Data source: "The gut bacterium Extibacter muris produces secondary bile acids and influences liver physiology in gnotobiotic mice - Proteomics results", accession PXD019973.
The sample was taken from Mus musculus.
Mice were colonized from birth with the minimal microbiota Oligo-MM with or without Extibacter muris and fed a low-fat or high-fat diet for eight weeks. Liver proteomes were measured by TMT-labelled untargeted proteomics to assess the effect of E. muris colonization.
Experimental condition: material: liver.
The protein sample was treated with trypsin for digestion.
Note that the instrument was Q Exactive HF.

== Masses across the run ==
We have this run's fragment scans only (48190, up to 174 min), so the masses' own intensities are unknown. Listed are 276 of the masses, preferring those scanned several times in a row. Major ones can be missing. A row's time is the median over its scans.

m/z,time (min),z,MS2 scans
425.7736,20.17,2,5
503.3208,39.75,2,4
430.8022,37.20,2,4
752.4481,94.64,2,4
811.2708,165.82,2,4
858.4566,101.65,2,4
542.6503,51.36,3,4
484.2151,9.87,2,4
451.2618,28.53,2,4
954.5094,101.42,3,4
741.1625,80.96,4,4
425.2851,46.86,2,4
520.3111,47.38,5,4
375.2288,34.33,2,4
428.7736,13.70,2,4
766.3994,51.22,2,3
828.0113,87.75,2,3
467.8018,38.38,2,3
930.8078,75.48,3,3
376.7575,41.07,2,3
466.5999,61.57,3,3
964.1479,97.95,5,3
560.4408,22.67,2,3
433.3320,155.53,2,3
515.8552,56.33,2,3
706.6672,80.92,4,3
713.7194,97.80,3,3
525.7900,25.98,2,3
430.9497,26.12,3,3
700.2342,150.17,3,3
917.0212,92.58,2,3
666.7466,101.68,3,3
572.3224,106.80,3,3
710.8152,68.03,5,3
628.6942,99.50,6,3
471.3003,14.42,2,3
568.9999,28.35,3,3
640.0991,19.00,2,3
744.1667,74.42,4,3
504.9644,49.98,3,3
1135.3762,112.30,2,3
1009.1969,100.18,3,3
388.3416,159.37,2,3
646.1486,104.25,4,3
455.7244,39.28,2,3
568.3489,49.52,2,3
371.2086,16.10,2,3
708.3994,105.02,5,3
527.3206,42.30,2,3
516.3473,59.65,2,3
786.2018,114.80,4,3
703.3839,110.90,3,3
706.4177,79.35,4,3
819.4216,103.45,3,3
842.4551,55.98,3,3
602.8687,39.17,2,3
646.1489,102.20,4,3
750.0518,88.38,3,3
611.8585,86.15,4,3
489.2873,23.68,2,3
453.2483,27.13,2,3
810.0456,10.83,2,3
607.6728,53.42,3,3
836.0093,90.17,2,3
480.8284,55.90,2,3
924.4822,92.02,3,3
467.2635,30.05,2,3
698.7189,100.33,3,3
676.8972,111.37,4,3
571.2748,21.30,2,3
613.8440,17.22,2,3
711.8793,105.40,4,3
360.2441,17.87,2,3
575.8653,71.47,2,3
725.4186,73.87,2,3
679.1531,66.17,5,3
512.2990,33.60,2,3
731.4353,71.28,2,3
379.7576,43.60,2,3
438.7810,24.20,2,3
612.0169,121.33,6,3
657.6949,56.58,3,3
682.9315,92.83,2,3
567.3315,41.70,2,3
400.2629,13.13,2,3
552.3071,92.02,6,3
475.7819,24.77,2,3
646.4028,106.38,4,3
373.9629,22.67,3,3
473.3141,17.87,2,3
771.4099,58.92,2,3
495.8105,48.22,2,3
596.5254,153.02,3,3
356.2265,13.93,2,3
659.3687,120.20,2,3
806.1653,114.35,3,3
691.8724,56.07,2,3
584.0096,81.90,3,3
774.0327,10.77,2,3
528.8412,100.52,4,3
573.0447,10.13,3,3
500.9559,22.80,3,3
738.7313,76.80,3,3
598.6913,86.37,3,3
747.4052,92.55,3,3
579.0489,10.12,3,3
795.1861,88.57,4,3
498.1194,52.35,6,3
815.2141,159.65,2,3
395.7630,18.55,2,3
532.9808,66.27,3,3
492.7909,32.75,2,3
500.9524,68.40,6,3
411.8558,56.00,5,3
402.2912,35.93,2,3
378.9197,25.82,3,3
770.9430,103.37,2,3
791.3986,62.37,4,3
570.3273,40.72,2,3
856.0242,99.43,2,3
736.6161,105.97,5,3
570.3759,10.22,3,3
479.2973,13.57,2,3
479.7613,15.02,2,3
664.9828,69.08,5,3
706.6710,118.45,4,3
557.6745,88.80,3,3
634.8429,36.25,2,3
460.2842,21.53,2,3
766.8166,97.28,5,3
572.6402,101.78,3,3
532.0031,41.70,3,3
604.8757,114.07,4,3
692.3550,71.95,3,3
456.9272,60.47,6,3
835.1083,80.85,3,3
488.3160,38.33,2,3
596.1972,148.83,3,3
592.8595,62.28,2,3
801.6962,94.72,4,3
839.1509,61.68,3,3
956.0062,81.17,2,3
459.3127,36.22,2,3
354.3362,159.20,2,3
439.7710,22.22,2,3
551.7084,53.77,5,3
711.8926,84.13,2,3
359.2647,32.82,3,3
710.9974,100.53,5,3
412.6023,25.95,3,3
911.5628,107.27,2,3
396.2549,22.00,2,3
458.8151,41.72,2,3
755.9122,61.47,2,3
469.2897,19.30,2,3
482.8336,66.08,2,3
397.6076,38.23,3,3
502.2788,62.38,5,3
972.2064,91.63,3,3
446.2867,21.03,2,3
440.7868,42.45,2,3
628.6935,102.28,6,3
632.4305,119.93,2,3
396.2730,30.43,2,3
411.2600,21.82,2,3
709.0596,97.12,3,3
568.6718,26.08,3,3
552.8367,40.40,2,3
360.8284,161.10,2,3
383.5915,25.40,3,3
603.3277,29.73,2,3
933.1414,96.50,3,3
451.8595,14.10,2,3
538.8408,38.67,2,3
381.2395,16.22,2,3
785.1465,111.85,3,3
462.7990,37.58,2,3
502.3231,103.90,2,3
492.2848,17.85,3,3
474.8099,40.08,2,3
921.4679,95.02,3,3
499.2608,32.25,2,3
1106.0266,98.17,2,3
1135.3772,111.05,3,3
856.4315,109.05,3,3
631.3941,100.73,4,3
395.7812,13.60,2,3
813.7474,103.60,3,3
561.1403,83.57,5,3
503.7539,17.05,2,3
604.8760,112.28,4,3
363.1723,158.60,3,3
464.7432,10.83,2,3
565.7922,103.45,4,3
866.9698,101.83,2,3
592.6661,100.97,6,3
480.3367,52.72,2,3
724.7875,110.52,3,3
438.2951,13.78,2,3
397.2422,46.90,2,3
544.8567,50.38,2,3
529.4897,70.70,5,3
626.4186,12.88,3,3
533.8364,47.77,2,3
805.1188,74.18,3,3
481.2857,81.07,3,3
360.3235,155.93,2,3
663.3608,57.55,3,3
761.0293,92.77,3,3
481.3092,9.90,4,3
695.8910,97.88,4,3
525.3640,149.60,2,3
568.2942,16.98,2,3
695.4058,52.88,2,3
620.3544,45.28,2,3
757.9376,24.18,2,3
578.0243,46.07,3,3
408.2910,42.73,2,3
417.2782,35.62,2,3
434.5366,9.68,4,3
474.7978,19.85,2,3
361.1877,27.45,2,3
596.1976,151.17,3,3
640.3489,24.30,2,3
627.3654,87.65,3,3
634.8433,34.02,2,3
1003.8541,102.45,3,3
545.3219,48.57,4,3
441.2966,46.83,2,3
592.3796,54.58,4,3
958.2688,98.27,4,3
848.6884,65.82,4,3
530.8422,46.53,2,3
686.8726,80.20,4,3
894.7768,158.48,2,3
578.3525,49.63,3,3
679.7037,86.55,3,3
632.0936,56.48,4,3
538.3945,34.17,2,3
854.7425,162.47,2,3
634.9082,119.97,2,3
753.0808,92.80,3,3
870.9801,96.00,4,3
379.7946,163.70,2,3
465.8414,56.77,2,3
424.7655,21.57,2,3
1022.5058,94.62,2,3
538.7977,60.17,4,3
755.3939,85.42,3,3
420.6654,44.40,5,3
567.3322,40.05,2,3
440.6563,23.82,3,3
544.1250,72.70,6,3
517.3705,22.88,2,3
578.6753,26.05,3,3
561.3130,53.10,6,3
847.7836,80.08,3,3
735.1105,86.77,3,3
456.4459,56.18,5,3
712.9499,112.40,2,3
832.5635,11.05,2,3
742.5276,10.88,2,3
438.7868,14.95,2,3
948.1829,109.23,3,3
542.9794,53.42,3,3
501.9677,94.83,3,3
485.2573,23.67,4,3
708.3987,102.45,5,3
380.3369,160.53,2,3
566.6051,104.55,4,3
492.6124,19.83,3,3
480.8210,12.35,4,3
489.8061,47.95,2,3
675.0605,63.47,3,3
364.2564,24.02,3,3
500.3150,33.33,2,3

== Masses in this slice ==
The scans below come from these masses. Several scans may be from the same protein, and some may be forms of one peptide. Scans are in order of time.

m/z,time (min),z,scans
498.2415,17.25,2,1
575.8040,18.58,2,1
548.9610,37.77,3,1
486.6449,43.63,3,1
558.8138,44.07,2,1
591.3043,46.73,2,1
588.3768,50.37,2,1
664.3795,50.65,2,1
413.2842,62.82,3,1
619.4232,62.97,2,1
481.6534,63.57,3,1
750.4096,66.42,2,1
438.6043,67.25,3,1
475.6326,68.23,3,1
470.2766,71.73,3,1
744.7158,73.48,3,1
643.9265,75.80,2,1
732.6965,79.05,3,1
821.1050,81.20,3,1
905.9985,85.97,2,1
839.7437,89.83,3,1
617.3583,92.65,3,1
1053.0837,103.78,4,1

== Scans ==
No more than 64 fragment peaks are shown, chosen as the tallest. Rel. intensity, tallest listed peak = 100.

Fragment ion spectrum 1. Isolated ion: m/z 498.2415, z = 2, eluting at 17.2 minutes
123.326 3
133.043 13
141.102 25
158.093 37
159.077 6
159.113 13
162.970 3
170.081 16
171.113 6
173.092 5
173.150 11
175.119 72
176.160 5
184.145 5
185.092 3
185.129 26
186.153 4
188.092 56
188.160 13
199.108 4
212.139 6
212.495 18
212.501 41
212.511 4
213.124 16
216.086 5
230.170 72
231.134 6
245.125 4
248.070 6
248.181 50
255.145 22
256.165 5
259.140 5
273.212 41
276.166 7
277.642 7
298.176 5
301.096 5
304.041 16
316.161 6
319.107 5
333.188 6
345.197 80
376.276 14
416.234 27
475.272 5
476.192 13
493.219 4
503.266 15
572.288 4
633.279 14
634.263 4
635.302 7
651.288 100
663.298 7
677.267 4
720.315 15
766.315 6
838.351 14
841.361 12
Potential peptides:
1. [TMT6plex]-N[Deamidated]ASC[Carbamidomethyl]GTR 99%
Source protein: Protein transport protein Sec61 subunit beta (Sec61b, Q9CQS8)
Peak identities:
123.326 3 ?
133.043 13 imm. C(cam)
141.102 25 ?
158.093 37 y1-NH3
159.077 6 internal AS
159.113 13 ?
162.970 3 ?
170.081 16 ?
171.113 6 ?
173.092 5 ?
173.150 11 ?
175.119 72 y1
176.160 5 ?
184.145 5 ?
185.092 3 ?
185.129 26 ?
186.153 4 ?
188.092 56 ?
188.160 13 ?
199.108 4 ?
212.139 6 ?
212.495 18 ?
212.501 41 ?
212.511 4 ?
213.124 16 ?
216.086 5 ?
230.170 72 whole tag
231.134 6 ?
245.125 4 ?
248.070 6 internal SC[Carbamidomethyl]
248.181 50 ?
255.145 22 ?
256.165 5 ?
259.140 5 y2-NH3
273.212 41 ?
276.166 7 y2
277.642 7 ?
298.176 5 ?
301.096 5 internal ASC[Carbamidomethyl]-H2O
304.041 16 ?
316.161 6 y3-NH3
319.107 5 internal ASC[Carbamidomethyl]
333.188 6 y3
345.197 80 b1
376.276 14 ?
416.234 27 b2
475.272 5 a3
476.192 13 y4-NH3
493.219 4 y4
503.266 15 b3
572.288 4 ?
633.279 14 y6-H2O
634.263 4 y6-NH3
635.302 7 a4
651.288 100 y6
663.298 7 b4
677.267 4 ?
720.315 15 b5
766.315 6 ?
838.351 14 ?
841.361 12 ?

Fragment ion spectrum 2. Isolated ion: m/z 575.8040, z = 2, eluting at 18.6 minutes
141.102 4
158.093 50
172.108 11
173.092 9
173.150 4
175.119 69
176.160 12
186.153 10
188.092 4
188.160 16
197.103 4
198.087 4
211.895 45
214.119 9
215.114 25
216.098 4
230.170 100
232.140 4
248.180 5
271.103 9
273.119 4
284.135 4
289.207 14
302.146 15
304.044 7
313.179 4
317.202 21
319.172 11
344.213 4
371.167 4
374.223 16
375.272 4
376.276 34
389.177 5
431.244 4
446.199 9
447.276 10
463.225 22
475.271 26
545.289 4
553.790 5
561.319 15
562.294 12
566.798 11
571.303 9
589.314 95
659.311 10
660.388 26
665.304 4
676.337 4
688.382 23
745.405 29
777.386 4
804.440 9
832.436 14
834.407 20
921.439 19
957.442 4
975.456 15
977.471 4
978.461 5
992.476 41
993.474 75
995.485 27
Potential peptides:
1. [TMT6plex]-SGTNVGSSGR 99%
Source protein: Protein transport protein Sec61 subunit beta (Sec61b, Q9CQS8)
Peak identities:
141.102 4 ?
158.093 50 y1-NH3
172.108 11 ?
173.092 9 ?
173.150 4 ?
175.119 69 y1
176.160 12 ?
186.153 10 ?
188.092 4 ?
188.160 16 ?
197.103 4 ?
198.087 4 internal TN-H2O
211.895 45 ?
214.119 9 internal NV
215.114 25 y2-NH3
216.098 4 internal TN
230.170 100 whole tag
232.140 4 y2
248.180 5 ?
271.103 9 ?
273.119 4 internal GTN
284.135 4 ?
289.207 14 a1
302.146 15 y3-NH3
304.044 7 ?
313.179 4 ?
317.202 21 b1
319.172 11 y3
344.213 4 ?
371.167 4 ?
374.223 16 b2
375.272 4 ?
376.276 34 ?
389.177 5 y4-NH3
431.244 4 ?
446.199 9 y5-NH3
447.276 10 a3
463.225 22 y5
475.271 26 b3
545.289 4 ?
553.790 5 ?
561.319 15 a4
562.294 12 y6
566.798 11 precursor-H2O++
571.303 9 b4-H2O
589.314 95 b4
659.311 10 y7-NH3
660.388 26 a5
665.304 4 ?
676.337 4 y7
688.382 23 b5
745.405 29 b6
777.386 4 y8
804.440 9 a7
832.436 14 b7
834.407 20 y9
921.439 19 ?
957.442 4 ?
975.456 15 ?
977.471 4 ?
978.461 5 ?
992.476 41 ?
993.474 75 ?
995.485 27 ?

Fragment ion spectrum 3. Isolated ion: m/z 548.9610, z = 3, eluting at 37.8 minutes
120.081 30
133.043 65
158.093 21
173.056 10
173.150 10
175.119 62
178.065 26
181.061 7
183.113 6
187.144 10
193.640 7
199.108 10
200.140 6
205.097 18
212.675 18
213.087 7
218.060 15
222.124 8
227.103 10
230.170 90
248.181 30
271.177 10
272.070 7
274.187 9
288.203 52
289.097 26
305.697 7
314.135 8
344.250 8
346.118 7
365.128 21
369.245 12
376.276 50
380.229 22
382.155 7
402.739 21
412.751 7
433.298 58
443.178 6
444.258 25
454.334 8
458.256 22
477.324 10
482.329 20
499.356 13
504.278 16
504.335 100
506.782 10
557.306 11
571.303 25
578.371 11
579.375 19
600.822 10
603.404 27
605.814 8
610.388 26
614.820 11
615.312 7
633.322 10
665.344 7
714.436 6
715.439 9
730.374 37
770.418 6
Potential peptides:
1. [TMT6plex]-RLQC[Carbamidomethyl]QPESELR 99%
Source protein: 2-oxo-4-hydroxy-4-carboxy-5-ureidoimidazoline decarboxylase (Urad, Q283N4)
Peak identities:
120.081 30 ?
133.043 65 imm. C(cam)
158.093 21 y1-NH3
173.056 10 ?
173.150 10 ?
175.119 62 y1
178.065 26 ?
181.061 7 ?
183.113 6 ?
187.144 10 ?
193.640 7 b1++
199.108 10 ?
200.140 6 ?
205.097 18 ?
212.675 18 ?
213.087 7 ?
218.060 15 ?
222.124 8 ?
227.103 10 ?
230.170 90 whole tag
248.181 30 ?
271.177 10 y2-NH3
272.070 7 ?
274.187 9 ?
288.203 52 y2
289.097 26 ?
305.697 7 b3-NH3++
314.135 8 internal PES
344.250 8 ?
346.118 7 ?
365.128 21 ?
369.245 12 ?
376.276 50 ?
380.229 22 ?
382.155 7 ?
402.739 21 ?
412.751 7 ?
433.298 58 ?
443.178 6 internal PESE
444.258 25 ?
454.334 8 ?
458.256 22 b5++
477.324 10 ?
482.329 20 b2-NH3
499.356 13 b2
504.278 16 y4
504.335 100 ?
506.782 10 b6++
557.306 11 ?
571.303 25 b7++
578.371 11 ?
579.375 19 ?
600.822 10 ?
603.404 27 ?
605.814 8 b8-H2O++
610.388 26 b3-NH3
614.820 11 b8++
615.312 7 y5-H2O
633.322 10 y5
665.344 7 ?
714.436 6 ?
715.439 9 ?
730.374 37 y6
770.418 6 b4-NH3

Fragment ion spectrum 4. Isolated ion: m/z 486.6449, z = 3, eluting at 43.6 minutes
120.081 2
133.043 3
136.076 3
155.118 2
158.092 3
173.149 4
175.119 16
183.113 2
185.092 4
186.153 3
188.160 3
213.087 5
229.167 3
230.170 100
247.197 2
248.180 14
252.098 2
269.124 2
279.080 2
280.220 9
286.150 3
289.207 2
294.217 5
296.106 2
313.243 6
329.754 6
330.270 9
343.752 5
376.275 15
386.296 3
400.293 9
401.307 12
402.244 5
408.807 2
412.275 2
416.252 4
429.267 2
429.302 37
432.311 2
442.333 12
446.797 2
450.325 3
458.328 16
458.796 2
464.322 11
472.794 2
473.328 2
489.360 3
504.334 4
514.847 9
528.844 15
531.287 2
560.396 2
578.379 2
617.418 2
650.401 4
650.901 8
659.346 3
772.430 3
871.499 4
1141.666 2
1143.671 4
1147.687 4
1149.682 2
Potential peptides:
1. [TMT6plex]-K[TMT6plex]VLQEVQR 99%
Source protein: Thiol S-methyltransferase TMT1B (Tmt1b, Q9DD20)
Peak identities:
120.081 2 ?
133.043 3 ?
136.076 3 ?
155.118 2 ?
158.092 3 y1-NH3
173.149 4 ?
175.119 16 y1
183.113 2 ?
185.092 4 ?
186.153 3 ?
188.160 3 ?
213.087 5 ?
229.167 3 ?
230.170 100 whole tag
247.197 2 ?
248.180 14 ?
252.098 2 ?
269.124 2 ?
279.080 2 ?
280.220 9 ?
286.150 3 y2-NH3
289.207 2 ?
294.217 5 b1++
296.106 2 ?
313.243 6 ?
329.754 6 ?
330.270 9 ?
343.752 5 b2++
376.275 15 ?
386.296 3 ?
400.293 9 b3++
401.307 12 ?
402.244 5 y3
408.807 2 ?
412.275 2 ?
416.252 4 ?
429.267 2 ?
429.302 37 ?
432.311 2 ?
442.333 12 ?
446.797 2 ?
450.325 3 ?
458.328 16 ?
458.796 2 ?
464.322 11 b4++
472.794 2 ?
473.328 2 ?
489.360 3 ?
504.334 4 ?
514.847 9 ?
528.844 15 b5++
531.287 2 y4
560.396 2 ?
578.379 2 b6++
617.418 2 ?
650.401 4 ?
650.901 8 ?
659.346 3 y5
772.430 3 y6
871.499 4 y7
1141.666 2 ?
1143.671 4 ?
1147.687 4 ?
1149.682 2 ?

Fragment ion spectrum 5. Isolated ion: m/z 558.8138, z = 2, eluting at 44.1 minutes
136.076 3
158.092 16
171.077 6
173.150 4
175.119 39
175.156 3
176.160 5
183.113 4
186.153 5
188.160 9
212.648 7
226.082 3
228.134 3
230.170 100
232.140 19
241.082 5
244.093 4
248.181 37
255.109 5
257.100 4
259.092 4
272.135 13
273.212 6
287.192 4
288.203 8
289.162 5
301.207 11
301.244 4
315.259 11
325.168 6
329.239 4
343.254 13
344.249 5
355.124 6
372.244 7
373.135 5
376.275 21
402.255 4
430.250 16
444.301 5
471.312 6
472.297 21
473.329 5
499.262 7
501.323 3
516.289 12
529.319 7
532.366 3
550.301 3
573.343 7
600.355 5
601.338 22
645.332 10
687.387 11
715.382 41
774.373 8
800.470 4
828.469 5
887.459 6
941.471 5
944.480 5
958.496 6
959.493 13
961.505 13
Potential peptides:
1. [TMT6plex]-LEENLNR 99%
Source protein: 4-hydroxy-2-oxoglutarate aldolase, mitochondrial (Hoga1, Q9DCU9) (or a close relative)
Peak identities:
136.076 3 ?
158.092 16 y1-NH3
171.077 6 ?
173.150 4 ?
175.119 39 y1
175.156 3 ?
176.160 5 ?
183.113 4 ?
186.153 5 ?
188.160 9 ?
212.648 7 ?
226.082 3 ?
228.134 3 ?
230.170 100 whole tag
232.140 19 ?
241.082 5 ?
244.093 4 ?
248.181 37 ?
255.109 5 ?
257.100 4 ?
259.092 4 ?
272.135 13 y2-NH3
273.212 6 ?
287.192 4 ?
288.203 8 ?
289.162 5 y2
301.207 11 ?
301.244 4 ?
315.259 11 a1
325.168 6 ?
329.239 4 ?
343.254 13 b1
344.249 5 ?
355.124 6 internal EEN-H2O
372.244 7 ?
373.135 5 internal EEN
376.275 21 ?
402.255 4 ?
430.250 16 ?
444.301 5 a2
471.312 6 ?
472.297 21 b2
473.329 5 ?
499.262 7 y4-NH3
501.323 3 ?
516.289 12 y4
529.319 7 ?
532.366 3 ?
550.301 3 precursor-NH3++
573.343 7 a3
600.355 5 ?
601.338 22 b3
645.332 10 y5
687.387 11 a4
715.382 41 b4
774.373 8 y6
800.470 4 a5
828.469 5 b5
887.459 6 ?
941.471 5 ?
944.480 5 ?
958.496 6 ?
959.493 13 ?
961.505 13 ?

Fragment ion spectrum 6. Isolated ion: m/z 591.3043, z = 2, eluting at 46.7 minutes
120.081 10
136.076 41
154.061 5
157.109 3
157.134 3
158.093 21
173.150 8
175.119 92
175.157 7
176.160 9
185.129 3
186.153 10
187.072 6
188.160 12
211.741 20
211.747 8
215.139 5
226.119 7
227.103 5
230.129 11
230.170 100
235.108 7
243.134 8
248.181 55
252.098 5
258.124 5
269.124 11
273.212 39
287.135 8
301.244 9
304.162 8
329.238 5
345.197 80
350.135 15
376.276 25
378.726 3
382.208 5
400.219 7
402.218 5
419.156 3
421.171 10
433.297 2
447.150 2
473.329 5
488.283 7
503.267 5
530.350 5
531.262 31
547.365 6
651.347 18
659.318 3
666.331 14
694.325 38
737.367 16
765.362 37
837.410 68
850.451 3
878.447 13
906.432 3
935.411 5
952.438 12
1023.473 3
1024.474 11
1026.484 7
Potential peptides:
1. [TMT6plex]-N[Deamidated]GEYALER 99%
Source protein: Sarcosine dehydrogenase, mitochondrial (Sardh, Q99LB7)
Peak identities:
120.081 10 ?
136.076 41 imm. Y
154.061 5 ?
157.109 3 y1-H2O
157.134 3 internal AL-CO
158.093 21 y1-NH3
173.150 8 ?
175.119 92 y1
175.157 7 ?
176.160 9 ?
185.129 3 internal AL
186.153 10 ?
187.072 6 internal GE
188.160 12 ?
211.741 20 ?
211.747 8 ?
215.139 5 internal LE-CO
226.119 7 ?
227.103 5 ?
230.129 11 ?
230.170 100 whole tag
235.108 7 internal YA
243.134 8 internal LE
248.181 55 ?
252.098 5 ?
258.124 5 ?
269.124 11 ?
273.212 39 ?
287.135 8 y2-NH3
301.244 9 ?
304.162 8 y2
329.238 5 ?
345.197 80 b1
350.135 15 internal GEY
376.276 25 ?
378.726 3 ?
382.208 5 ?
400.219 7 y3-NH3
402.218 5 b2
419.156 3 ?
421.171 10 internal GEYA
433.297 2 ?
447.150 2 ?
473.329 5 ?
488.283 7 y4
503.267 5 a3
530.350 5 ?
531.262 31 b3
547.365 6 ?
651.347 18 y5
659.318 3 ?
666.331 14 a4
694.325 38 b4
737.367 16 a5
765.362 37 b5
837.410 68 y7
850.451 3 a6
878.447 13 b6
906.432 3 ?
935.411 5 ?
952.438 12 ?
1023.473 3 ?
1024.474 11 ?
1026.484 7 ?

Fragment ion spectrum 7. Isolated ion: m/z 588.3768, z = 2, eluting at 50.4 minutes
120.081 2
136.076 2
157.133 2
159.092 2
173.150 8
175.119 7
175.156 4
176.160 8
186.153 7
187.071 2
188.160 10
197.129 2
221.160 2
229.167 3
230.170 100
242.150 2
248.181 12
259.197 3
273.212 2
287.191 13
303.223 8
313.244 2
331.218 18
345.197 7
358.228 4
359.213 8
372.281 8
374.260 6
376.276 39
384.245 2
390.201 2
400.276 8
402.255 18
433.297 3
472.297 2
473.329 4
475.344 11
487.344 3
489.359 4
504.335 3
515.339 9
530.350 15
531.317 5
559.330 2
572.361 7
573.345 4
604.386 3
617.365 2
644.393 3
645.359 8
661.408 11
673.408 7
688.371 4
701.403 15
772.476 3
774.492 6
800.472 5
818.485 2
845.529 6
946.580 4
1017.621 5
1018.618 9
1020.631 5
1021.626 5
Potential peptides:
1. [TMT6plex]-TALGEVK[TMT6plex] 90%
Source protein: 2-oxo-4-hydroxy-4-carboxy-5-ureidoimidazoline decarboxylase (Urad, Q283N4)
Peak identities:
120.081 2 ?
136.076 2 ?
157.133 2 ?
159.092 2 ?
173.150 8 ?
175.119 7 ?
175.156 4 ?
176.160 8 ?
186.153 7 ?
187.071 2 ?
188.160 10 ?
197.129 2 ?
221.160 2 ?
229.167 3 ?
230.170 100 whole tag
242.150 2 internal ALG
248.181 12 ?
259.197 3 ?
273.212 2 ?
287.191 13 ?
303.223 8 a1
313.244 2 ?
331.218 18 b1
345.197 7 ?
358.228 4 ?
359.213 8 ?
372.281 8 ?
374.260 6 a2
376.276 39 y1
384.245 2 b2-H2O
390.201 2 ?
400.276 8 ?
402.255 18 b2
433.297 3 ?
472.297 2 ?
473.329 4 ?
475.344 11 y2
487.344 3 a3
489.359 4 ?
504.335 3 ?
515.339 9 b3
530.350 15 ?
531.317 5 ?
559.330 2 ?
572.361 7 b4
573.345 4 ?
604.386 3 y3
617.365 2 ?
644.393 3 ?
645.359 8 ?
661.408 11 y4
673.408 7 a5
688.371 4 ?
701.403 15 b5
772.476 3 a6
774.492 6 y5
800.472 5 b6
818.485 2 ?
845.529 6 y6
946.580 4 ?
1017.621 5 ?
1018.618 9 ?
1020.631 5 ?
1021.626 5 ?
Probably mixed in: [TMT6plex]-GLMNPGK[TMT6plex] [z=2] - 400.276 -> b2 | 433.297 -> y2 | 530.350 -> y3 | 531.317 -> b3 | 644.393 -> y4 | 645.359 -> b4

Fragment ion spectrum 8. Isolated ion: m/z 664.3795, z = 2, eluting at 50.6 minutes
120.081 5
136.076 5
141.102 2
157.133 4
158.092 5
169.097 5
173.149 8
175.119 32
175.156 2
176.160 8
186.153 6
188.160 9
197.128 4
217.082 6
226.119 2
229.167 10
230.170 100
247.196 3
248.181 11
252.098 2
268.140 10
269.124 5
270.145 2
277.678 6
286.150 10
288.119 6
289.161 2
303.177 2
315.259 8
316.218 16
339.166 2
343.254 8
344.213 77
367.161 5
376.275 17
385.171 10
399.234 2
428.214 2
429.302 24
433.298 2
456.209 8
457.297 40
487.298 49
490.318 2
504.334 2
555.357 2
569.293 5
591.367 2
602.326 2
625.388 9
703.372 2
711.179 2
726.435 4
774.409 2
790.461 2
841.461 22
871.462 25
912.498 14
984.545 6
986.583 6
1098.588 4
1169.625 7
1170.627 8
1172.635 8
Potential peptides:
1. [TMT6plex]-NLPATDAIQR 99%
Source protein: Extracellular matrix protein 1 (Ecm1, Q61508)
Peak identities:
120.081 5 ?
136.076 5 ?
141.102 2 internal PA-CO
157.133 4 ?
158.092 5 y1-NH3
169.097 5 internal PA
173.149 8 ?
175.119 32 y1
175.156 2 ?
176.160 8 ?
186.153 6 ?
188.160 9 ?
197.128 4 ?
217.082 6 internal TD
226.119 2 ?
229.167 10 ?
230.170 100 whole tag
247.196 3 ?
248.181 11 ?
252.098 2 ?
268.140 10 ?
269.124 5 ?
270.145 2 internal PAT
277.678 6 ?
286.150 10 y2-NH3
288.119 6 internal ATD
289.161 2 ?
303.177 2 y2
315.259 8 ?
316.218 16 a1
339.166 2 ?
343.254 8 ?
344.213 77 b1
367.161 5 ?
376.275 17 ?
385.171 10 internal PATD
399.234 2 y3-NH3
428.214 2 internal DAIQ
429.302 24 a2
433.298 2 ?
456.209 8 internal PATDA
457.297 40 b2
487.298 49 y4
490.318 2 ?
504.334 2 ?
555.357 2 ?
569.293 5 internal PATDAI
591.367 2 ?
602.326 2 y5
625.388 9 b4
703.372 2 y6
711.179 2 ?
726.435 4 b5
774.409 2 y7
790.461 2 ?
841.461 22 b6
871.462 25 y8
912.498 14 b7
984.545 6 y9
986.583 6 ?
1098.588 4 ?
1169.625 7 ?
1170.627 8 ?
1172.635 8 ?

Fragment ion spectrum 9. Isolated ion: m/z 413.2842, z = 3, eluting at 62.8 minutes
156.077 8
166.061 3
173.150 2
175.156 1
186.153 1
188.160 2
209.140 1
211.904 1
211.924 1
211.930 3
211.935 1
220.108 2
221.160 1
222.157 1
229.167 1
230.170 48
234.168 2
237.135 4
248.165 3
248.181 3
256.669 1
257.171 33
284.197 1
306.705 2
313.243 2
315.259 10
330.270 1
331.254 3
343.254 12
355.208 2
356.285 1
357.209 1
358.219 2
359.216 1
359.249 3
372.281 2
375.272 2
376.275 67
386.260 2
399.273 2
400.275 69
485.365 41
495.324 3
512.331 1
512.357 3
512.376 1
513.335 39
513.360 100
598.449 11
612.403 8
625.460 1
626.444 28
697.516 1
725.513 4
Potential peptides:
1. [TMT6plex]-IGLIVHK[TMT6plex] 99%
Source protein: 4-hydroxy-2-oxoglutarate aldolase, mitochondrial (Hoga1, Q9DCU9)
Peak identities:
156.077 8 ?
166.061 3 ?
173.150 2 ?
175.156 1 ?
186.153 1 ?
188.160 2 ?
209.140 1 internal VH-CO
211.904 1 ?
211.924 1 ?
211.930 3 ?
211.935 1 ?
220.108 2 ?
221.160 1 ?
222.157 1 ?
229.167 1 ?
230.170 48 whole tag
234.168 2 ?
237.135 4 internal VH
248.165 3 ?
248.181 3 ?
256.669 1 ?
257.171 33 y2++
284.197 1 internal GLI
306.705 2 y3++
313.243 2 ?
315.259 10 a1
330.270 1 ?
331.254 3 ?
343.254 12 b1
355.208 2 ?
356.285 1 ?
357.209 1 ?
358.219 2 ?
359.216 1 ?
359.249 3 y1-NH3
372.281 2 a2
375.272 2 ?
376.275 67 y1
386.260 2 ?
399.273 2 ?
400.275 69 b2
485.365 41 a3
495.324 3 y2-H2O
512.331 1 ?
512.357 3 ?
512.376 1 ?
513.335 39 y2
513.360 100 b3
598.449 11 a4
612.403 8 y3
625.460 1 ?
626.444 28 b4
697.516 1 a5
725.513 4 b5

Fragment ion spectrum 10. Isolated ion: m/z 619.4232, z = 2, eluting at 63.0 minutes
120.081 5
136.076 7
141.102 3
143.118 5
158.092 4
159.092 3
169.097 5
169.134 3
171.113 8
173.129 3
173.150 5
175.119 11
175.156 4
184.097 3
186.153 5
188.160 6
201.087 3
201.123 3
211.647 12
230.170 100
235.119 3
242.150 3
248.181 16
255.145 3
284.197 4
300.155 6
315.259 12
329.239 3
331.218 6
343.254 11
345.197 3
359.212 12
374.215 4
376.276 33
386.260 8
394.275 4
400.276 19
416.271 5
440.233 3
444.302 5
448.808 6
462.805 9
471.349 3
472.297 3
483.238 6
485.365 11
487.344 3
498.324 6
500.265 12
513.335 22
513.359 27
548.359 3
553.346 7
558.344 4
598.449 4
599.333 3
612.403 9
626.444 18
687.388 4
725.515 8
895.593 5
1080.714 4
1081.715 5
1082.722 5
Same neutral mass as scan 9, at another charge and at about the same time. The peaks in common include scan 9's b1, b2, b3, b4, b5, y1, y2 and y3.
Potential peptides:
1. [TMT6plex]-IGLIVHK[TMT6plex] 99%
Source protein: 4-hydroxy-2-oxoglutarate aldolase, mitochondrial (Hoga1, Q9DCU9)
Peak identities:
120.081 5 ?
136.076 7 ?
141.102 3 ?
143.118 5 ?
158.092 4 ?
159.092 3 ?
169.097 5 ?
169.134 3 ?
171.113 8 ?
173.129 3 ?
173.150 5 ?
175.119 11 ?
175.156 4 ?
184.097 3 ?
186.153 5 ?
188.160 6 ?
201.087 3 ?
201.123 3 ?
211.647 12 ?
230.170 100 whole tag
235.119 3 ?
242.150 3 ?
248.181 16 ?
255.145 3 ?
284.197 4 internal GLI
300.155 6 ?
315.259 12 a1
329.239 3 ?
331.218 6 ?
343.254 11 b1
345.197 3 ?
359.212 12 ?
374.215 4 ?
376.276 33 y1
386.260 8 ?
394.275 4 ?
400.276 19 b2
416.271 5 ?
440.233 3 ?
444.302 5 ?
448.808 6 ?
462.805 9 ?
471.349 3 ?
472.297 3 ?
483.238 6 ?
485.365 11 a3
487.344 3 ?
498.324 6 ?
500.265 12 ?
513.335 22 y2
513.359 27 b3
548.359 3 ?
553.346 7 ?
558.344 4 ?
598.449 4 a4
599.333 3 ?
612.403 9 y3
626.444 18 b4
687.388 4 ?
725.515 8 b5
895.593 5 y6
1080.714 4 ?
1081.715 5 ?
1082.722 5 ?

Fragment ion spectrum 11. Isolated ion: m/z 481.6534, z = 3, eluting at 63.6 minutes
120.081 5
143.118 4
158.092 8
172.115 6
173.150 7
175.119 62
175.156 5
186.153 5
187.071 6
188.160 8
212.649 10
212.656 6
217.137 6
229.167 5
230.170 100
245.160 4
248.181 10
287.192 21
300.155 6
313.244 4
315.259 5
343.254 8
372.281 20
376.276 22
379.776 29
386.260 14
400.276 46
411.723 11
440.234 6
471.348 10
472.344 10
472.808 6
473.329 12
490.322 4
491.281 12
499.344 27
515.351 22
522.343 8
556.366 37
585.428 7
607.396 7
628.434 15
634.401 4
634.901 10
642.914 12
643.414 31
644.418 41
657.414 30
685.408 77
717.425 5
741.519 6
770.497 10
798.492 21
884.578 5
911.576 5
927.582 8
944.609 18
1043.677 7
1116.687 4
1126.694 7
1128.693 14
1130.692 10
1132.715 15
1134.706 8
Potential peptides:
1. [TMT6plex]-GLVGEIIK[TMT6plex]R 99%
Source protein: Nucleoside diphosphate kinase A (Nme1, P15532) (or a close relative)
Peak identities:
120.081 5 ?
143.118 4 ?
158.092 8 y1-NH3
172.115 6 ?
173.150 7 ?
175.119 62 y1
175.156 5 ?
186.153 5 ?
187.071 6 internal GE
188.160 8 ?
212.649 10 ?
212.656 6 ?
217.137 6 ?
229.167 5 ?
230.170 100 whole tag
245.160 4 ?
248.181 10 ?
287.192 21 b1
300.155 6 internal GEI
313.244 4 ?
315.259 5 ?
343.254 8 ?
372.281 20 a2
376.276 22 ?
379.776 29 y4++
386.260 14 y8+++
400.276 46 b2
411.723 11 ?
440.234 6 ?
471.348 10 a3
472.344 10 ?
472.808 6 y6++
473.329 12 ?
490.322 4 ?
491.281 12 ?
499.344 27 b3
515.351 22 y2-NH3
522.343 8 y7++
556.366 37 b4
585.428 7 ?
607.396 7 ?
628.434 15 y3-NH3
634.401 4 ?
634.901 10 ?
642.914 12 ?
643.414 31 ?
644.418 41 ?
657.414 30 a5
685.408 77 b5
717.425 5 ?
741.519 6 y4-NH3
770.497 10 a6
798.492 21 b6
884.578 5 ?
911.576 5 b7
927.582 8 y6-NH3
944.609 18 y6
1043.677 7 y7
1116.687 4 ?
1126.694 7 ?
1128.693 14 ?
1130.692 10 ?
1132.715 15 ?
1134.706 8 ?

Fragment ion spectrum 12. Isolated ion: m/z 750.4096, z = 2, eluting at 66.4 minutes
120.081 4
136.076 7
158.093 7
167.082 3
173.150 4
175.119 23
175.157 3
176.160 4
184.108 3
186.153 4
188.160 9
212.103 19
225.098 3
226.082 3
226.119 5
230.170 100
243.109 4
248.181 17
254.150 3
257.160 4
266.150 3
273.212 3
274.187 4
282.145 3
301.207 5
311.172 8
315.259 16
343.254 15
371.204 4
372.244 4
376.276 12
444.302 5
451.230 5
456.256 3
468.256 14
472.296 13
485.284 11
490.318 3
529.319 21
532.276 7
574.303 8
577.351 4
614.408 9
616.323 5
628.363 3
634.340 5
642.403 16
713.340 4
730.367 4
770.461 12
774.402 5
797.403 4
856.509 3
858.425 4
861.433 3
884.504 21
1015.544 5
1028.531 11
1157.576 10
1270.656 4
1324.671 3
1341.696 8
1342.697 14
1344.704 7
Potential peptides:
1. [TMT6plex]-IEGIQNMPNVR 90%
Source protein: Sarcosine dehydrogenase, mitochondrial (Sardh, Q99LB7)
Peak identities:
120.081 4 ?
136.076 7 ?
158.093 7 y1-NH3
167.082 3 ?
173.150 4 ?
175.119 23 y1
175.157 3 ?
176.160 4 ?
184.108 3 internal PN-CO
186.153 4 ?
188.160 9 ?
212.103 19 internal PN
225.098 3 ?
226.082 3 ?
226.119 5 ?
230.170 100 whole tag
243.109 4 internal QN
248.181 17 ?
254.150 3 ?
257.160 4 y2-NH3
266.150 3 ?
273.212 3 ?
274.187 4 y2
282.145 3 ?
301.207 5 ?
311.172 8 internal PNV
315.259 16 a1
343.254 15 b1
371.204 4 y3-NH3
372.244 4 ?
376.276 12 ?
444.302 5 a2
451.230 5 ?
456.256 3 ?
468.256 14 y4-NH3
472.296 13 b2
485.284 11 y4
490.318 3 ?
529.319 21 b3
532.276 7 ?
574.303 8 ?
577.351 4 ?
614.408 9 a4
616.323 5 y5
628.363 3 ?
634.340 5 ?
642.403 16 b4
713.340 4 y6-NH3
730.367 4 y6
770.461 12 b5
774.402 5 ?
797.403 4 ?
856.509 3 a6
858.425 4 y7
861.433 3 ?
884.504 21 b6
1015.544 5 b7
1028.531 11 y9
1157.576 10 y10
1270.656 4 ?
1324.671 3 ?
1341.696 8 ?
1342.697 14 ?
1344.704 7 ?

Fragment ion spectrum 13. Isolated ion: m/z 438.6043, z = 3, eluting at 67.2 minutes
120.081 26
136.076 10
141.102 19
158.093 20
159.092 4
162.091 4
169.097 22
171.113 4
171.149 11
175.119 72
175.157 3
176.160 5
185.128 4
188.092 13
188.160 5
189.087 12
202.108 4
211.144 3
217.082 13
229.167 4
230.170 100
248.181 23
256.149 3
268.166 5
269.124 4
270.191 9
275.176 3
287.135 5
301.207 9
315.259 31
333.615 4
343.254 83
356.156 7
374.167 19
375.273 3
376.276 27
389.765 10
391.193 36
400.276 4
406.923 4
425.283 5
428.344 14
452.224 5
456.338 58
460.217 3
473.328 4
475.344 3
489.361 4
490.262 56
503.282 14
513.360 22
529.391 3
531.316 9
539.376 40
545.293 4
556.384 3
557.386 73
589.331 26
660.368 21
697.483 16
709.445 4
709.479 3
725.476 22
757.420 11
Potential peptides:
1. [TMT6plex]-LITPAVVSER 99%
Source protein: Small ribosomal subunit protein eS25 (Rps25, P62852)
Peak identities:
120.081 26 ?
136.076 10 ?
141.102 19 internal PA-CO
158.093 20 y1-NH3
159.092 4 ?
162.091 4 ?
169.097 22 internal PA
171.113 4 internal AV
171.149 11 ?
175.119 72 y1
175.157 3 ?
176.160 5 ?
185.128 4 ?
188.092 13 ?
188.160 5 ?
189.087 12 internal SE-CO
202.108 4 ?
211.144 3 ?
217.082 13 internal SE
229.167 4 ?
230.170 100 whole tag
248.181 23 ?
256.149 3 ?
268.166 5 internal PAV
269.124 4 ?
270.191 9 ?
275.176 3 ?
287.135 5 y2-NH3
301.207 9 ?
315.259 31 a1
333.615 4 ?
343.254 83 b1
356.156 7 ?
374.167 19 y3-NH3
375.273 3 ?
376.276 27 ?
389.765 10 ?
391.193 36 y3
400.276 4 ?
406.923 4 ?
425.283 5 ?
428.344 14 a2
452.224 5 ?
456.338 58 b2
460.217 3 ?
473.328 4 ?
475.344 3 ?
489.361 4 ?
490.262 56 y4
503.282 14 ?
513.360 22 ?
529.391 3 a3
531.316 9 ?
539.376 40 b3-H2O
545.293 4 ?
556.384 3 ?
557.386 73 b3
589.331 26 y5
660.368 21 y6
697.483 16 a5
709.445 4 ?
709.479 3 ?
725.476 22 b5
757.420 11 y7

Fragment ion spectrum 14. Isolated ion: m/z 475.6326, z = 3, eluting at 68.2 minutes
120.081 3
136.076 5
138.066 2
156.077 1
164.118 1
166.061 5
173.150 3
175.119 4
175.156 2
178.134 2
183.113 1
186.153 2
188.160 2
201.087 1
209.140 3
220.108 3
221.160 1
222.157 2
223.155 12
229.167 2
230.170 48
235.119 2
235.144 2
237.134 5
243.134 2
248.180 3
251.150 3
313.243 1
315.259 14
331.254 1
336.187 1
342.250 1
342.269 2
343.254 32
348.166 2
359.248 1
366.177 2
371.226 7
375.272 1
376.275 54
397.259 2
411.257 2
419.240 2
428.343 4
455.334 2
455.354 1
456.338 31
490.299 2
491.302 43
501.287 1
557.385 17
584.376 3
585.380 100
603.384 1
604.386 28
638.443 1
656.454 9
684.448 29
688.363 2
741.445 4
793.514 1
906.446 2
Potential peptides:
1. [TMT6plex]-ILEVHIDK[TMT6plex] 99%
Source protein: DnaJ homolog subfamily A member 1 (Dnaja1, P63037)
Peak identities:
120.081 3 ?
136.076 5 ?
138.066 2 ?
156.077 1 ?
164.118 1 ?
166.061 5 ?
173.150 3 ?
175.119 4 ?
175.156 2 ?
178.134 2 ?
183.113 1 ?
186.153 2 ?
188.160 2 ?
201.087 1 ?
209.140 3 internal VH-CO
220.108 3 ?
221.160 1 ?
222.157 2 ?
223.155 12 internal HI-CO
229.167 2 ?
230.170 48 whole tag
235.119 2 ?
235.144 2 ?
237.134 5 internal VH
243.134 2 internal LE
248.180 3 ?
251.150 3 internal HI
313.243 1 ?
315.259 14 a1
331.254 1 ?
336.187 1 ?
342.250 1 ?
342.269 2 ?
343.254 32 b1
348.166 2 internal EVH-H2O
359.248 1 y1-NH3
366.177 2 internal EVH
371.226 7 y4++
375.272 1 ?
376.275 54 y1
397.259 2 ?
411.257 2 b5++
419.240 2 ?
428.343 4 a2
455.334 2 ?
455.354 1 ?
456.338 31 b2
490.299 2 ?
491.302 43 y2
501.287 1 ?
557.385 17 a3
584.376 3 ?
585.380 100 b3
603.384 1 ?
604.386 28 y3
638.443 1 ?
656.454 9 a4
684.448 29 b4
688.363 2 ?
741.445 4 y4
793.514 1 ?
906.446 2 ?

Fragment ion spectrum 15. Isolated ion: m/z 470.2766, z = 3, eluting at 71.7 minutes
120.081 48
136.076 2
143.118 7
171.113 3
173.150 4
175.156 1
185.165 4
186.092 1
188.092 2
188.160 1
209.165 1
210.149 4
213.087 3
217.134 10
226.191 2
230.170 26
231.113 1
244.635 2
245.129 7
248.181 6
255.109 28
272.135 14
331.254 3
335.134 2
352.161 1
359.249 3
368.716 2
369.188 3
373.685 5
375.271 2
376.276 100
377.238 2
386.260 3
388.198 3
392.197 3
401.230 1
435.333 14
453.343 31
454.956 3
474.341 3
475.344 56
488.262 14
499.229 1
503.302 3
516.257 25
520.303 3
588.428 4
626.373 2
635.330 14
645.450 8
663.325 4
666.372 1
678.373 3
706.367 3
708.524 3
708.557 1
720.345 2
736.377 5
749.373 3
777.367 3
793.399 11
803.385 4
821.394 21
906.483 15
Potential peptides:
1. DRPFFTGLVK[TMT6plex] 99%
Source protein: Nucleoside diphosphate kinase A (Nme1, P15532)
Peak identities:
120.081 48 imm. F
136.076 2 ?
143.118 7 internal GL-CO
171.113 3 internal GL
173.150 4 ?
175.156 1 ?
185.165 4 ?
186.092 1 ?
188.092 2 ?
188.160 1 ?
209.165 1 ?
210.149 4 ?
213.087 3 ?
217.134 10 internal PF-CO
226.191 2 ?
230.170 26 whole tag
231.113 1 ?
244.635 2 ?
245.129 7 internal PF
248.181 6 ?
255.109 28 b2-NH3
272.135 14 b2
331.254 3 ?
335.134 2 ?
352.161 1 b3-NH3
359.249 3 y1-NH3
368.716 2 ?
369.188 3 b3
373.685 5 b6-H2O++
375.271 2 ?
376.276 100 y1
377.238 2 ?
386.260 3 ?
388.198 3 ?
392.197 3 internal PFF
401.230 1 internal RPF
435.333 14 ?
453.343 31 ?
454.956 3 ?
474.341 3 ?
475.344 56 y2
488.262 14 a4
499.229 1 b4-NH3
503.302 3 ?
516.257 25 b4
520.303 3 ?
588.428 4 y3
626.373 2 ?
635.330 14 a5
645.450 8 y4
663.325 4 b5
666.372 1 ?
678.373 3 ?
706.367 3 ?
708.524 3 ?
708.557 1 ?
720.345 2 ?
736.377 5 ?
749.373 3 ?
777.367 3 ?
793.399 11 a7
803.385 4 b7-H2O
821.394 21 b7
906.483 15 ?

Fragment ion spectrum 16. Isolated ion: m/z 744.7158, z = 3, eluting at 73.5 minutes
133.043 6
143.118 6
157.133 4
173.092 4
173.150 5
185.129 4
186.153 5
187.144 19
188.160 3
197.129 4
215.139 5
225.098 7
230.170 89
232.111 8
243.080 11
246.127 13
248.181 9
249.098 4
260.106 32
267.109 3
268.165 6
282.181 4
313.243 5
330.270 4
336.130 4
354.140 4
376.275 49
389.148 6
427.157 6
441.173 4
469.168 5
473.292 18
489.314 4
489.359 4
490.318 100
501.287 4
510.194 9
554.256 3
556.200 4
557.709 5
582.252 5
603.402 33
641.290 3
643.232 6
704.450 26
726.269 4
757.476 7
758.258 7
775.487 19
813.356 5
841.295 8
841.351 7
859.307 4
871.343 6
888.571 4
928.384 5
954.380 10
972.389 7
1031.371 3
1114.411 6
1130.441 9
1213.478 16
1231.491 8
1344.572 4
Potential peptides:
1. VC[Carbamidomethyl]IDSEHSSDTLLATLNK[TMT6plex] 99%
Source protein: Copper transport protein ATOX1 (Atox1, O08997)
Peak identities:
133.043 6 imm. C(cam)
143.118 6 ?
157.133 4 internal LA-CO
173.092 4 internal AT
173.150 5 ?
185.129 4 internal LA
186.153 5 ?
187.144 19 internal TL-CO
188.160 3 ?
197.129 4 internal TL-H2O
215.139 5 internal TL
225.098 7 internal HS
230.170 89 whole tag
232.111 8 a2
243.080 11 ?
246.127 13 ?
248.181 9 ?
249.098 4 internal EH-H2O
260.106 32 b2
267.109 3 internal EH
268.165 6 ?
282.181 4 ?
313.243 5 ?
330.270 4 ?
336.130 4 internal SEH-H2O
354.140 4 internal SEH
376.275 49 y1
389.148 6 internal C[Carbamidomethyl]ID
427.157 6 internal HSSD
441.173 4 internal SEHS
469.168 5 internal DSEH
473.292 18 y2-NH3
489.314 4 ?
489.359 4 ?
490.318 100 y2
501.287 4 ?
510.194 9 ?
554.256 3 ?
556.200 4 ?
557.709 5 ?
582.252 5 ?
603.402 33 y3
641.290 3 ?
643.232 6 ?
704.450 26 y4
726.269 4 ?
757.476 7 y5-H2O
758.258 7 ?
775.487 19 y5
813.356 5 a7
841.295 8 ?
841.351 7 b7
859.307 4 ?
871.343 6 ?
888.571 4 y6
928.384 5 b8
954.380 10 ?
972.389 7 ?
1031.371 3 ?
1114.411 6 ?
1130.441 9 b10
1213.478 16 b11-H2O
1231.491 8 b11
1344.572 4 b12

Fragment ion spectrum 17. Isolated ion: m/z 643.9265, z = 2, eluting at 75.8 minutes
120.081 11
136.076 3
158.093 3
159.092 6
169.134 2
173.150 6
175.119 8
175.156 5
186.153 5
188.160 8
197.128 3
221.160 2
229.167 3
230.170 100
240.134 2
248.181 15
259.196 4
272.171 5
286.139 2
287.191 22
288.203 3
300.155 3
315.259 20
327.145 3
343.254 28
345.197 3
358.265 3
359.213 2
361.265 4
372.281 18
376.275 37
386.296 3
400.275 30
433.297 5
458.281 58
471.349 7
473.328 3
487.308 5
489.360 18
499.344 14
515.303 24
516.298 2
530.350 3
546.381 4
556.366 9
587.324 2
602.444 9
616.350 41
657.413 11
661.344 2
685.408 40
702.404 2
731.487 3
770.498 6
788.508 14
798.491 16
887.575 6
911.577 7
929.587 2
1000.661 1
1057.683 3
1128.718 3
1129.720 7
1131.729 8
Relative to scan 11, the neutral mass is about 156.10 Da lighter. Recurring here: scan 11's b1, b2, b3, b4, b5, b6 and b7. Shifted by that mass: scan 11's y6 to 788.508 (y5 here), y7 to 887.575 (y6 here).
Potential peptides:
1. [TMT6plex]-GLVGEIIK[TMT6plex] 99%
Source protein: Nucleoside diphosphate kinase A (Nme1, P15532) (or a close relative)
Peak identities:
120.081 11 ?
136.076 3 ?
158.093 3 ?
159.092 6 ?
169.134 2 ?
173.150 6 ?
175.119 8 ?
175.156 5 ?
186.153 5 ?
188.160 8 ?
197.128 3 ?
221.160 2 ?
229.167 3 ?
230.170 100 whole tag
240.134 2 ?
248.181 15 ?
259.196 4 a1
272.171 5 ?
286.139 2 internal VGE
287.191 22 b1
288.203 3 ?
300.155 3 internal GEI
315.259 20 ?
327.145 3 ?
343.254 28 ?
345.197 3 ?
358.265 3 y1-H2O
359.213 2 ?
361.265 4 ?
372.281 18 a2
376.275 37 y1
386.296 3 ?
400.275 30 b2
433.297 5 ?
458.281 58 ?
471.349 7 a3
473.328 3 ?
487.308 5 ?
489.360 18 y2
499.344 14 b3
515.303 24 ?
516.298 2 ?
530.350 3 ?
546.381 4 ?
556.366 9 b4
587.324 2 ?
602.444 9 y3
616.350 41 ?
657.413 11 a5
661.344 2 ?
685.408 40 b5
702.404 2 ?
731.487 3 y4
770.498 6 y5-H2O
788.508 14 y5
798.491 16 b6
887.575 6 y6
911.577 7 b7
929.587 2 ?
1000.661 1 y7
1057.683 3 ?
1128.718 3 ?
1129.720 7 ?
1131.729 8 ?

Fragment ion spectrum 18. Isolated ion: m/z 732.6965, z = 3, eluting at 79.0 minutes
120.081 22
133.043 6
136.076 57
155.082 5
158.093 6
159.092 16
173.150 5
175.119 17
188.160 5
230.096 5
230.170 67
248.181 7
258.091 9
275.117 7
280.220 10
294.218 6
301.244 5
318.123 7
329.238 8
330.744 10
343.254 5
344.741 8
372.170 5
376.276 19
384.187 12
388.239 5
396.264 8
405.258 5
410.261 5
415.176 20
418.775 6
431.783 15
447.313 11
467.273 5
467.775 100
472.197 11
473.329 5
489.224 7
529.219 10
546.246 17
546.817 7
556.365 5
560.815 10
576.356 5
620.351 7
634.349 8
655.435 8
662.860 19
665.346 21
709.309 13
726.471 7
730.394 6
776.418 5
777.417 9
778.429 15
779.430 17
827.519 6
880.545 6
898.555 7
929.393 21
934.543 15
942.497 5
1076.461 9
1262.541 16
Potential peptides:
1. [TMT6plex]-K[TMT6plex]TMDWFGYYGGPC[Carbamidomethyl]R 99%
Source protein: 4-hydroxy-2-oxoglutarate aldolase, mitochondrial (Hoga1, Q9DCU9)
Peak identities:
120.081 22 imm. F
133.043 6 imm. C(cam)
136.076 57 imm. Y
155.082 5 internal GP
158.093 6 y1-NH3
159.092 16 imm. W
173.150 5 ?
175.119 17 y1
188.160 5 ?
230.096 5 internal PC[Carbamidomethyl]-CO
230.170 67 whole tag
248.181 7 ?
258.091 9 internal PC[Carbamidomethyl]
275.117 7 ?
280.220 10 ?
294.218 6 b1++
301.244 5 ?
318.123 7 y2-NH3
329.238 8 ?
330.744 10 ?
343.254 5 ?
344.741 8 b2++
372.170 5 ?
376.276 19 ?
384.187 12 ?
388.239 5 ?
396.264 8 ?
405.258 5 ?
410.261 5 b3++
415.176 20 y3-NH3
418.775 6 ?
431.783 15 ?
447.313 11 ?
467.273 5 ?
467.775 100 b4++
472.197 11 y4-NH3
473.329 5 ?
489.224 7 y4
529.219 10 y5-NH3
546.246 17 y5
546.817 7 ?
556.365 5 ?
560.815 10 b5++
576.356 5 ?
620.351 7 ?
634.349 8 b6++
655.435 8 ?
662.860 19 b7++
665.346 21 ?
709.309 13 y6
726.471 7 ?
730.394 6 ?
776.418 5 ?
777.417 9 ?
778.429 15 ?
779.430 17 ?
827.519 6 ?
880.545 6 ?
898.555 7 ?
929.393 21 y8
934.543 15 b4
942.497 5 ?
1076.461 9 y9
1262.541 16 y10

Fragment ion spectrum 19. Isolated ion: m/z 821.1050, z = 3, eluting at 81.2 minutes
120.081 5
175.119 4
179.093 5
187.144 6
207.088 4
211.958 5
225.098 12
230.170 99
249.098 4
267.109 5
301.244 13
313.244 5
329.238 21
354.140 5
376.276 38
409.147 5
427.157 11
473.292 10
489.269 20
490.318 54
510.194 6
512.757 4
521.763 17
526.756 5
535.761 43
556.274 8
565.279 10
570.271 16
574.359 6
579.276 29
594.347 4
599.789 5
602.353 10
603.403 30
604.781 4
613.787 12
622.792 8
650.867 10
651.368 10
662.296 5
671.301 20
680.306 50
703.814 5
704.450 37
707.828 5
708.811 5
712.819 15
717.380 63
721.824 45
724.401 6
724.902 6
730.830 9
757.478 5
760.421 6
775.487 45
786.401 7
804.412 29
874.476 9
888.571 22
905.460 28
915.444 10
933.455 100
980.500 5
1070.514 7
Against scan 16, this peptide measures about 229.17 Da heavier. The peaks in common include that scan's y1, y2, y3, y4, y5 and y6. Shifted by that mass: that scan's b2 to 489.269, b7 to 1070.514.
Potential peptides:
1. [TMT6plex]-VC[Carbamidomethyl]IDSEHSSDTLLATLNK[TMT6plex] 99%
Source protein: Copper transport protein ATOX1 (Atox1, O08997)
Peak identities:
120.081 5 ?
175.119 4 ?
179.093 5 ?
187.144 6 ?
207.088 4 internal HS-H2O
211.958 5 ?
225.098 12 internal HS
230.170 99 whole tag
249.098 4 internal EH-H2O
267.109 5 internal EH
301.244 13 a1
313.244 5 ?
329.238 21 b1
354.140 5 internal SEH
376.276 38 y1
409.147 5 ?
427.157 11 internal HSSD
473.292 10 y2-NH3
489.269 20 b2
490.318 54 y2
510.194 6 ?
512.757 4 ?
521.763 17 ?
526.756 5 b7-H2O++
535.761 43 b7++
556.274 8 ?
565.279 10 ?
570.271 16 b8-H2O++
574.359 6 a3
579.276 29 b8++
594.347 4 ?
599.789 5 ?
602.353 10 b3
603.403 30 y3
604.781 4 ?
613.787 12 b9-H2O++
622.792 8 b9++
650.867 10 ?
651.368 10 ?
662.296 5 ?
671.301 20 b10-H2O++
680.306 50 b10++
703.814 5 ?
704.450 37 y4
707.828 5 ?
708.811 5 ?
712.819 15 ?
717.380 63 b4
721.824 45 b11-H2O++
724.401 6 ?
724.902 6 ?
730.830 9 b11++
757.478 5 y5-H2O
760.421 6 ?
775.487 45 y5
786.401 7 b5-H2O
804.412 29 b5
874.476 9 ?
888.571 22 y6
905.460 28 a6
915.444 10 b6-H2O
933.455 100 b6
980.500 5 ?
1070.514 7 b7

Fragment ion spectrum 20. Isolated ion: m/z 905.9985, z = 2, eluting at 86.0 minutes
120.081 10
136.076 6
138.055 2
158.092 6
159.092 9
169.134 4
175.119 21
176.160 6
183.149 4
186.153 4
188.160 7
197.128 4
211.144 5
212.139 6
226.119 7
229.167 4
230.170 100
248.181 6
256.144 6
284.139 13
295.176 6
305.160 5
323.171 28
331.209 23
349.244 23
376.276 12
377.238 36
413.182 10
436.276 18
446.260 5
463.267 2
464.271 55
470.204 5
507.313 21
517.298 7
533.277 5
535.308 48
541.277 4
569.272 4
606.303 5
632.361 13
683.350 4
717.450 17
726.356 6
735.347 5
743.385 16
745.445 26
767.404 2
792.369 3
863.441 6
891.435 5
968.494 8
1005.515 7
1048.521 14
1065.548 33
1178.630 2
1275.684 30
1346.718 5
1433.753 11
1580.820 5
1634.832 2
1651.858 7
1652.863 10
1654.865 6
Potential peptides: no reliable match

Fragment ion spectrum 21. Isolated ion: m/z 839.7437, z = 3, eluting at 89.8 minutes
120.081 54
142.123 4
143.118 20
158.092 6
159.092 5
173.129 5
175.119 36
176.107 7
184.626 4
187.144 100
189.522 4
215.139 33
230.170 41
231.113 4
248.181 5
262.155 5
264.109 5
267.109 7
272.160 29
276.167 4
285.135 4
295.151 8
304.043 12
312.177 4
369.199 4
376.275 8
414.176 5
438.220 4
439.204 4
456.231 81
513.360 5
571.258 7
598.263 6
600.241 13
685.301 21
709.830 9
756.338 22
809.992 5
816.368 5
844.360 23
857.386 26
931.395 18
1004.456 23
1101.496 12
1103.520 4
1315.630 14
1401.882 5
Potential peptides:
1. TLGISPFHEFADVVFTANDSGHR 99%
Source protein: Transthyretin (Ttr, P07309)
Peak identities:
120.081 54 imm. F
142.123 4 ?
143.118 20 ?
158.092 6 y1-NH3
159.092 5 ?
173.129 5 ?
175.119 36 y1
176.107 7 ?
184.626 4 ?
187.144 100 a2
189.522 4 ?
215.139 33 b2
230.170 41 ?
231.113 4 ?
248.181 5 ?
262.155 5 ?
264.109 5 ?
267.109 7 internal HE
272.160 29 b3
276.167 4 ?
285.135 4 internal FH
295.151 8 y2-NH3
304.043 12 ?
312.177 4 y2
369.199 4 y3
376.275 8 ?
414.176 5 internal FHE
438.220 4 y4-H2O
439.204 4 y4-NH3
456.231 81 y4
513.360 5 ?
571.258 7 y5
598.263 6 ?
600.241 13 ?
685.301 21 y6
709.830 9 ?
756.338 22 y7
809.992 5 ?
816.368 5 ?
844.360 23 ?
857.386 26 y8
931.395 18 ?
1004.456 23 y9
1101.496 12 ?
1103.520 4 y10
1315.630 14 b12
1401.882 5 ?

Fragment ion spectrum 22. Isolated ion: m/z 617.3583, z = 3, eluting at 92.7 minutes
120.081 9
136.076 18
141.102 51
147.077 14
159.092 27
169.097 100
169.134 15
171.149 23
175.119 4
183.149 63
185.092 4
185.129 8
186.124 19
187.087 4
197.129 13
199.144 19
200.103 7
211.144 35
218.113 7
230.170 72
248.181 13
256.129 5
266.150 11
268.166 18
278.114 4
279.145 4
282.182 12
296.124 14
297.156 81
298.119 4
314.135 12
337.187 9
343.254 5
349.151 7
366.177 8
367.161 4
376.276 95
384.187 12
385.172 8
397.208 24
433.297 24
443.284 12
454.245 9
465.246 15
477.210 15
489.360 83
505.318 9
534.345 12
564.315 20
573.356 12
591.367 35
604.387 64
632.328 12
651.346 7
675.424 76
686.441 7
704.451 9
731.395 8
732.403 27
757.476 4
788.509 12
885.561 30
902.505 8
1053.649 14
Potential peptides: unknown

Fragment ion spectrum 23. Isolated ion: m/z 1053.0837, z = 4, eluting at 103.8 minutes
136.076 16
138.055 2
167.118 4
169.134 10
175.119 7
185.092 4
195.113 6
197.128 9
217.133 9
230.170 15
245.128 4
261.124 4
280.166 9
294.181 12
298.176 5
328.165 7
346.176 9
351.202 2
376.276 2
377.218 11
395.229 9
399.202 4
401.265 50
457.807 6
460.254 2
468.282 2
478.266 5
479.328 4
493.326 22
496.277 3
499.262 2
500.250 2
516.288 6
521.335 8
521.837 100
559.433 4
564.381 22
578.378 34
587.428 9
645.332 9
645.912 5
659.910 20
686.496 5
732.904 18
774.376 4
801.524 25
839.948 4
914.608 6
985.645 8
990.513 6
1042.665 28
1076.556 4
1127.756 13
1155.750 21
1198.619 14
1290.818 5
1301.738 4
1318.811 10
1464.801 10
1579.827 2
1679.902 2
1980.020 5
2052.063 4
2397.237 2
Compared with scan 5, the neutral mass is about 3092.69 Da heavier. The peaks in common include that scan's y1, y4, y5 and y6.
Potential peptides:
1. [TMT6plex]-K[TMT6plex]VDIAGIYPPVTTPFTATAEVDYGK[TMT6plex]LEENLNR 99%
Source protein: 4-hydroxy-2-oxoglutarate aldolase, mitochondrial (Hoga1, Q9DCU9)
Peak identities:
136.076 16 imm. Y
138.055 2 ?
167.118 4 internal PP-CO
169.134 10 internal PV-CO
175.119 7 y1
185.092 4 ?
195.113 6 internal PP
197.128 9 internal PV
217.133 9 internal PF-CO
230.170 15 whole tag
245.128 4 internal PF
261.124 4 internal YP
280.166 9 internal PVT-H2O
294.181 12 internal PPV
298.176 5 internal PVT
328.165 7 internal TPF-H2O
346.176 9 internal TPF
351.202 2 ?
376.276 2 ?
377.218 11 ?
395.229 9 internal PPVT
399.202 4 ?
401.265 50 b3++
457.807 6 b4++
460.254 2 ?
468.282 2 ?
478.266 5 ?
479.328 4 ?
493.326 22 b5++
496.277 3 internal PPVTT
499.262 2 y4-NH3
500.250 2 ?
516.288 6 y4
521.335 8 ?
521.837 100 b6++
559.433 4 a1
564.381 22 ?
578.378 34 b7++
587.428 9 b1
645.332 9 y5
645.912 5 ?
659.910 20 b8++
686.496 5 b2
732.904 18 y10++
774.376 4 y6
801.524 25 b3
839.948 4 y12++
914.608 6 b4
985.645 8 b5
990.513 6 y15++
1042.665 28 b6
1076.556 4 y17++
1127.756 13 a7
1155.750 21 b7
1198.619 14 y19++
1290.818 5 a8
1301.738 4 y9
1318.811 10 b8
1464.801 10 y10
1579.827 2 y11
1679.902 2 ?
1980.020 5 y15
2052.063 4 ?
2397.237 2 ?

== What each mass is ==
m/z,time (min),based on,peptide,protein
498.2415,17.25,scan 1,[TMT6plex]-N[Deamidated]ASC[Carbamidomethyl]GTR,Sec61b
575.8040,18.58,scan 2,[TMT6plex]-SGTNVGSSGR,Sec61b
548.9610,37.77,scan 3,[TMT6plex]-RLQC[Carbamidomethyl]QPESELR,Urad
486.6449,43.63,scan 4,[TMT6plex]-K[TMT6plex]VLQEVQR,Tmt1b
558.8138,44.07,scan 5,[TMT6plex]-LEENLNR,Hoga1 (or a close relative)
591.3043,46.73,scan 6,[TMT6plex]-N[Deamidated]GEYALER,Sardh
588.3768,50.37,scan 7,[TMT6plex]-TALGEVK[TMT6plex],Urad
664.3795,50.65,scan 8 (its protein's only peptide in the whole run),[TMT6plex]-NLPATDAIQR,Ecm1 (rests on one peptide)
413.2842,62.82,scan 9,[TMT6plex]-IGLIVHK[TMT6plex],Hoga1
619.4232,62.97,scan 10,[TMT6plex]-IGLIVHK[TMT6plex],Hoga1
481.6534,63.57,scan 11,[TMT6plex]-GLVGEIIK[TMT6plex]R,Nme1 (or a close relative)
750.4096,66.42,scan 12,[TMT6plex]-IEGIQNMPNVR,Sardh
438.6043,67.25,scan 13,[TMT6plex]-LITPAVVSER,Rps25
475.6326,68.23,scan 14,[TMT6plex]-ILEVHIDK[TMT6plex],Dnaja1
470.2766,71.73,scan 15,DRPFFTGLVK[TMT6plex],Nme1
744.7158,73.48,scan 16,VC[Carbamidomethyl]IDSEHSSDTLLATLNK[TMT6plex],Atox1
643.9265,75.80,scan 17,[TMT6plex]-GLVGEIIK[TMT6plex],Nme1 (or a close relative)
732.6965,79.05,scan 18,[TMT6plex]-K[TMT6plex]TMDWFGYYGGPC[Carbamidomethyl]R,Hoga1
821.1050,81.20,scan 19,[TMT6plex]-VC[Carbamidomethyl]IDSEHSSDTLLATLNK[TMT6plex],Atox1
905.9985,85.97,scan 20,unknown,-
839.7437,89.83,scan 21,TLGISPFHEFADVVFTANDSGHR,Ttr
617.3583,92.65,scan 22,unknown,-
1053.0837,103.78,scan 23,[TMT6plex]-K[TMT6plex]VDIAGIYPPVTTPFTATAEVDYGK[TMT6plex]LEENLNR,Hoga1

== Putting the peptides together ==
- Scans 1 and 2: 2 peptides of Protein transport protein Sec61 subunit beta (Sec61b, Q9CQS8). These scans cover residues 7-16 and 36-42 of its 96 residues.
- Scans 3 and 7: 2 peptides of 2-oxo-4-hydroxy-4-carboxy-5-ureidoimidazoline decarboxylase (Urad, Q283N4). These scans cover residues 138-155 of its 178 residues.
- Scans 5, 9, 10, 18 and 23: 4 peptides of 4-hydroxy-2-oxoglutarate aldolase, mitochondrial (Hoga1, Q9DCU9). These scans cover residues 26-57, 199-205 and 284-297 of its 321 residues. 1 of the peptides could also come from a close relative.
- Scans 6 and 12: 2 peptides of Sarcosine dehydrogenase, mitochondrial (Sardh, Q99LB7). These scans cover residues 302-312 and 886-893 of its 919 residues.
- Scans 11, 15 and 17: 3 peptides of Nucleoside diphosphate kinase A (Nme1, P15532). These scans cover residues 19-27 and 57-66 of its 152 residues. 2 of the peptides could also come from a close relative.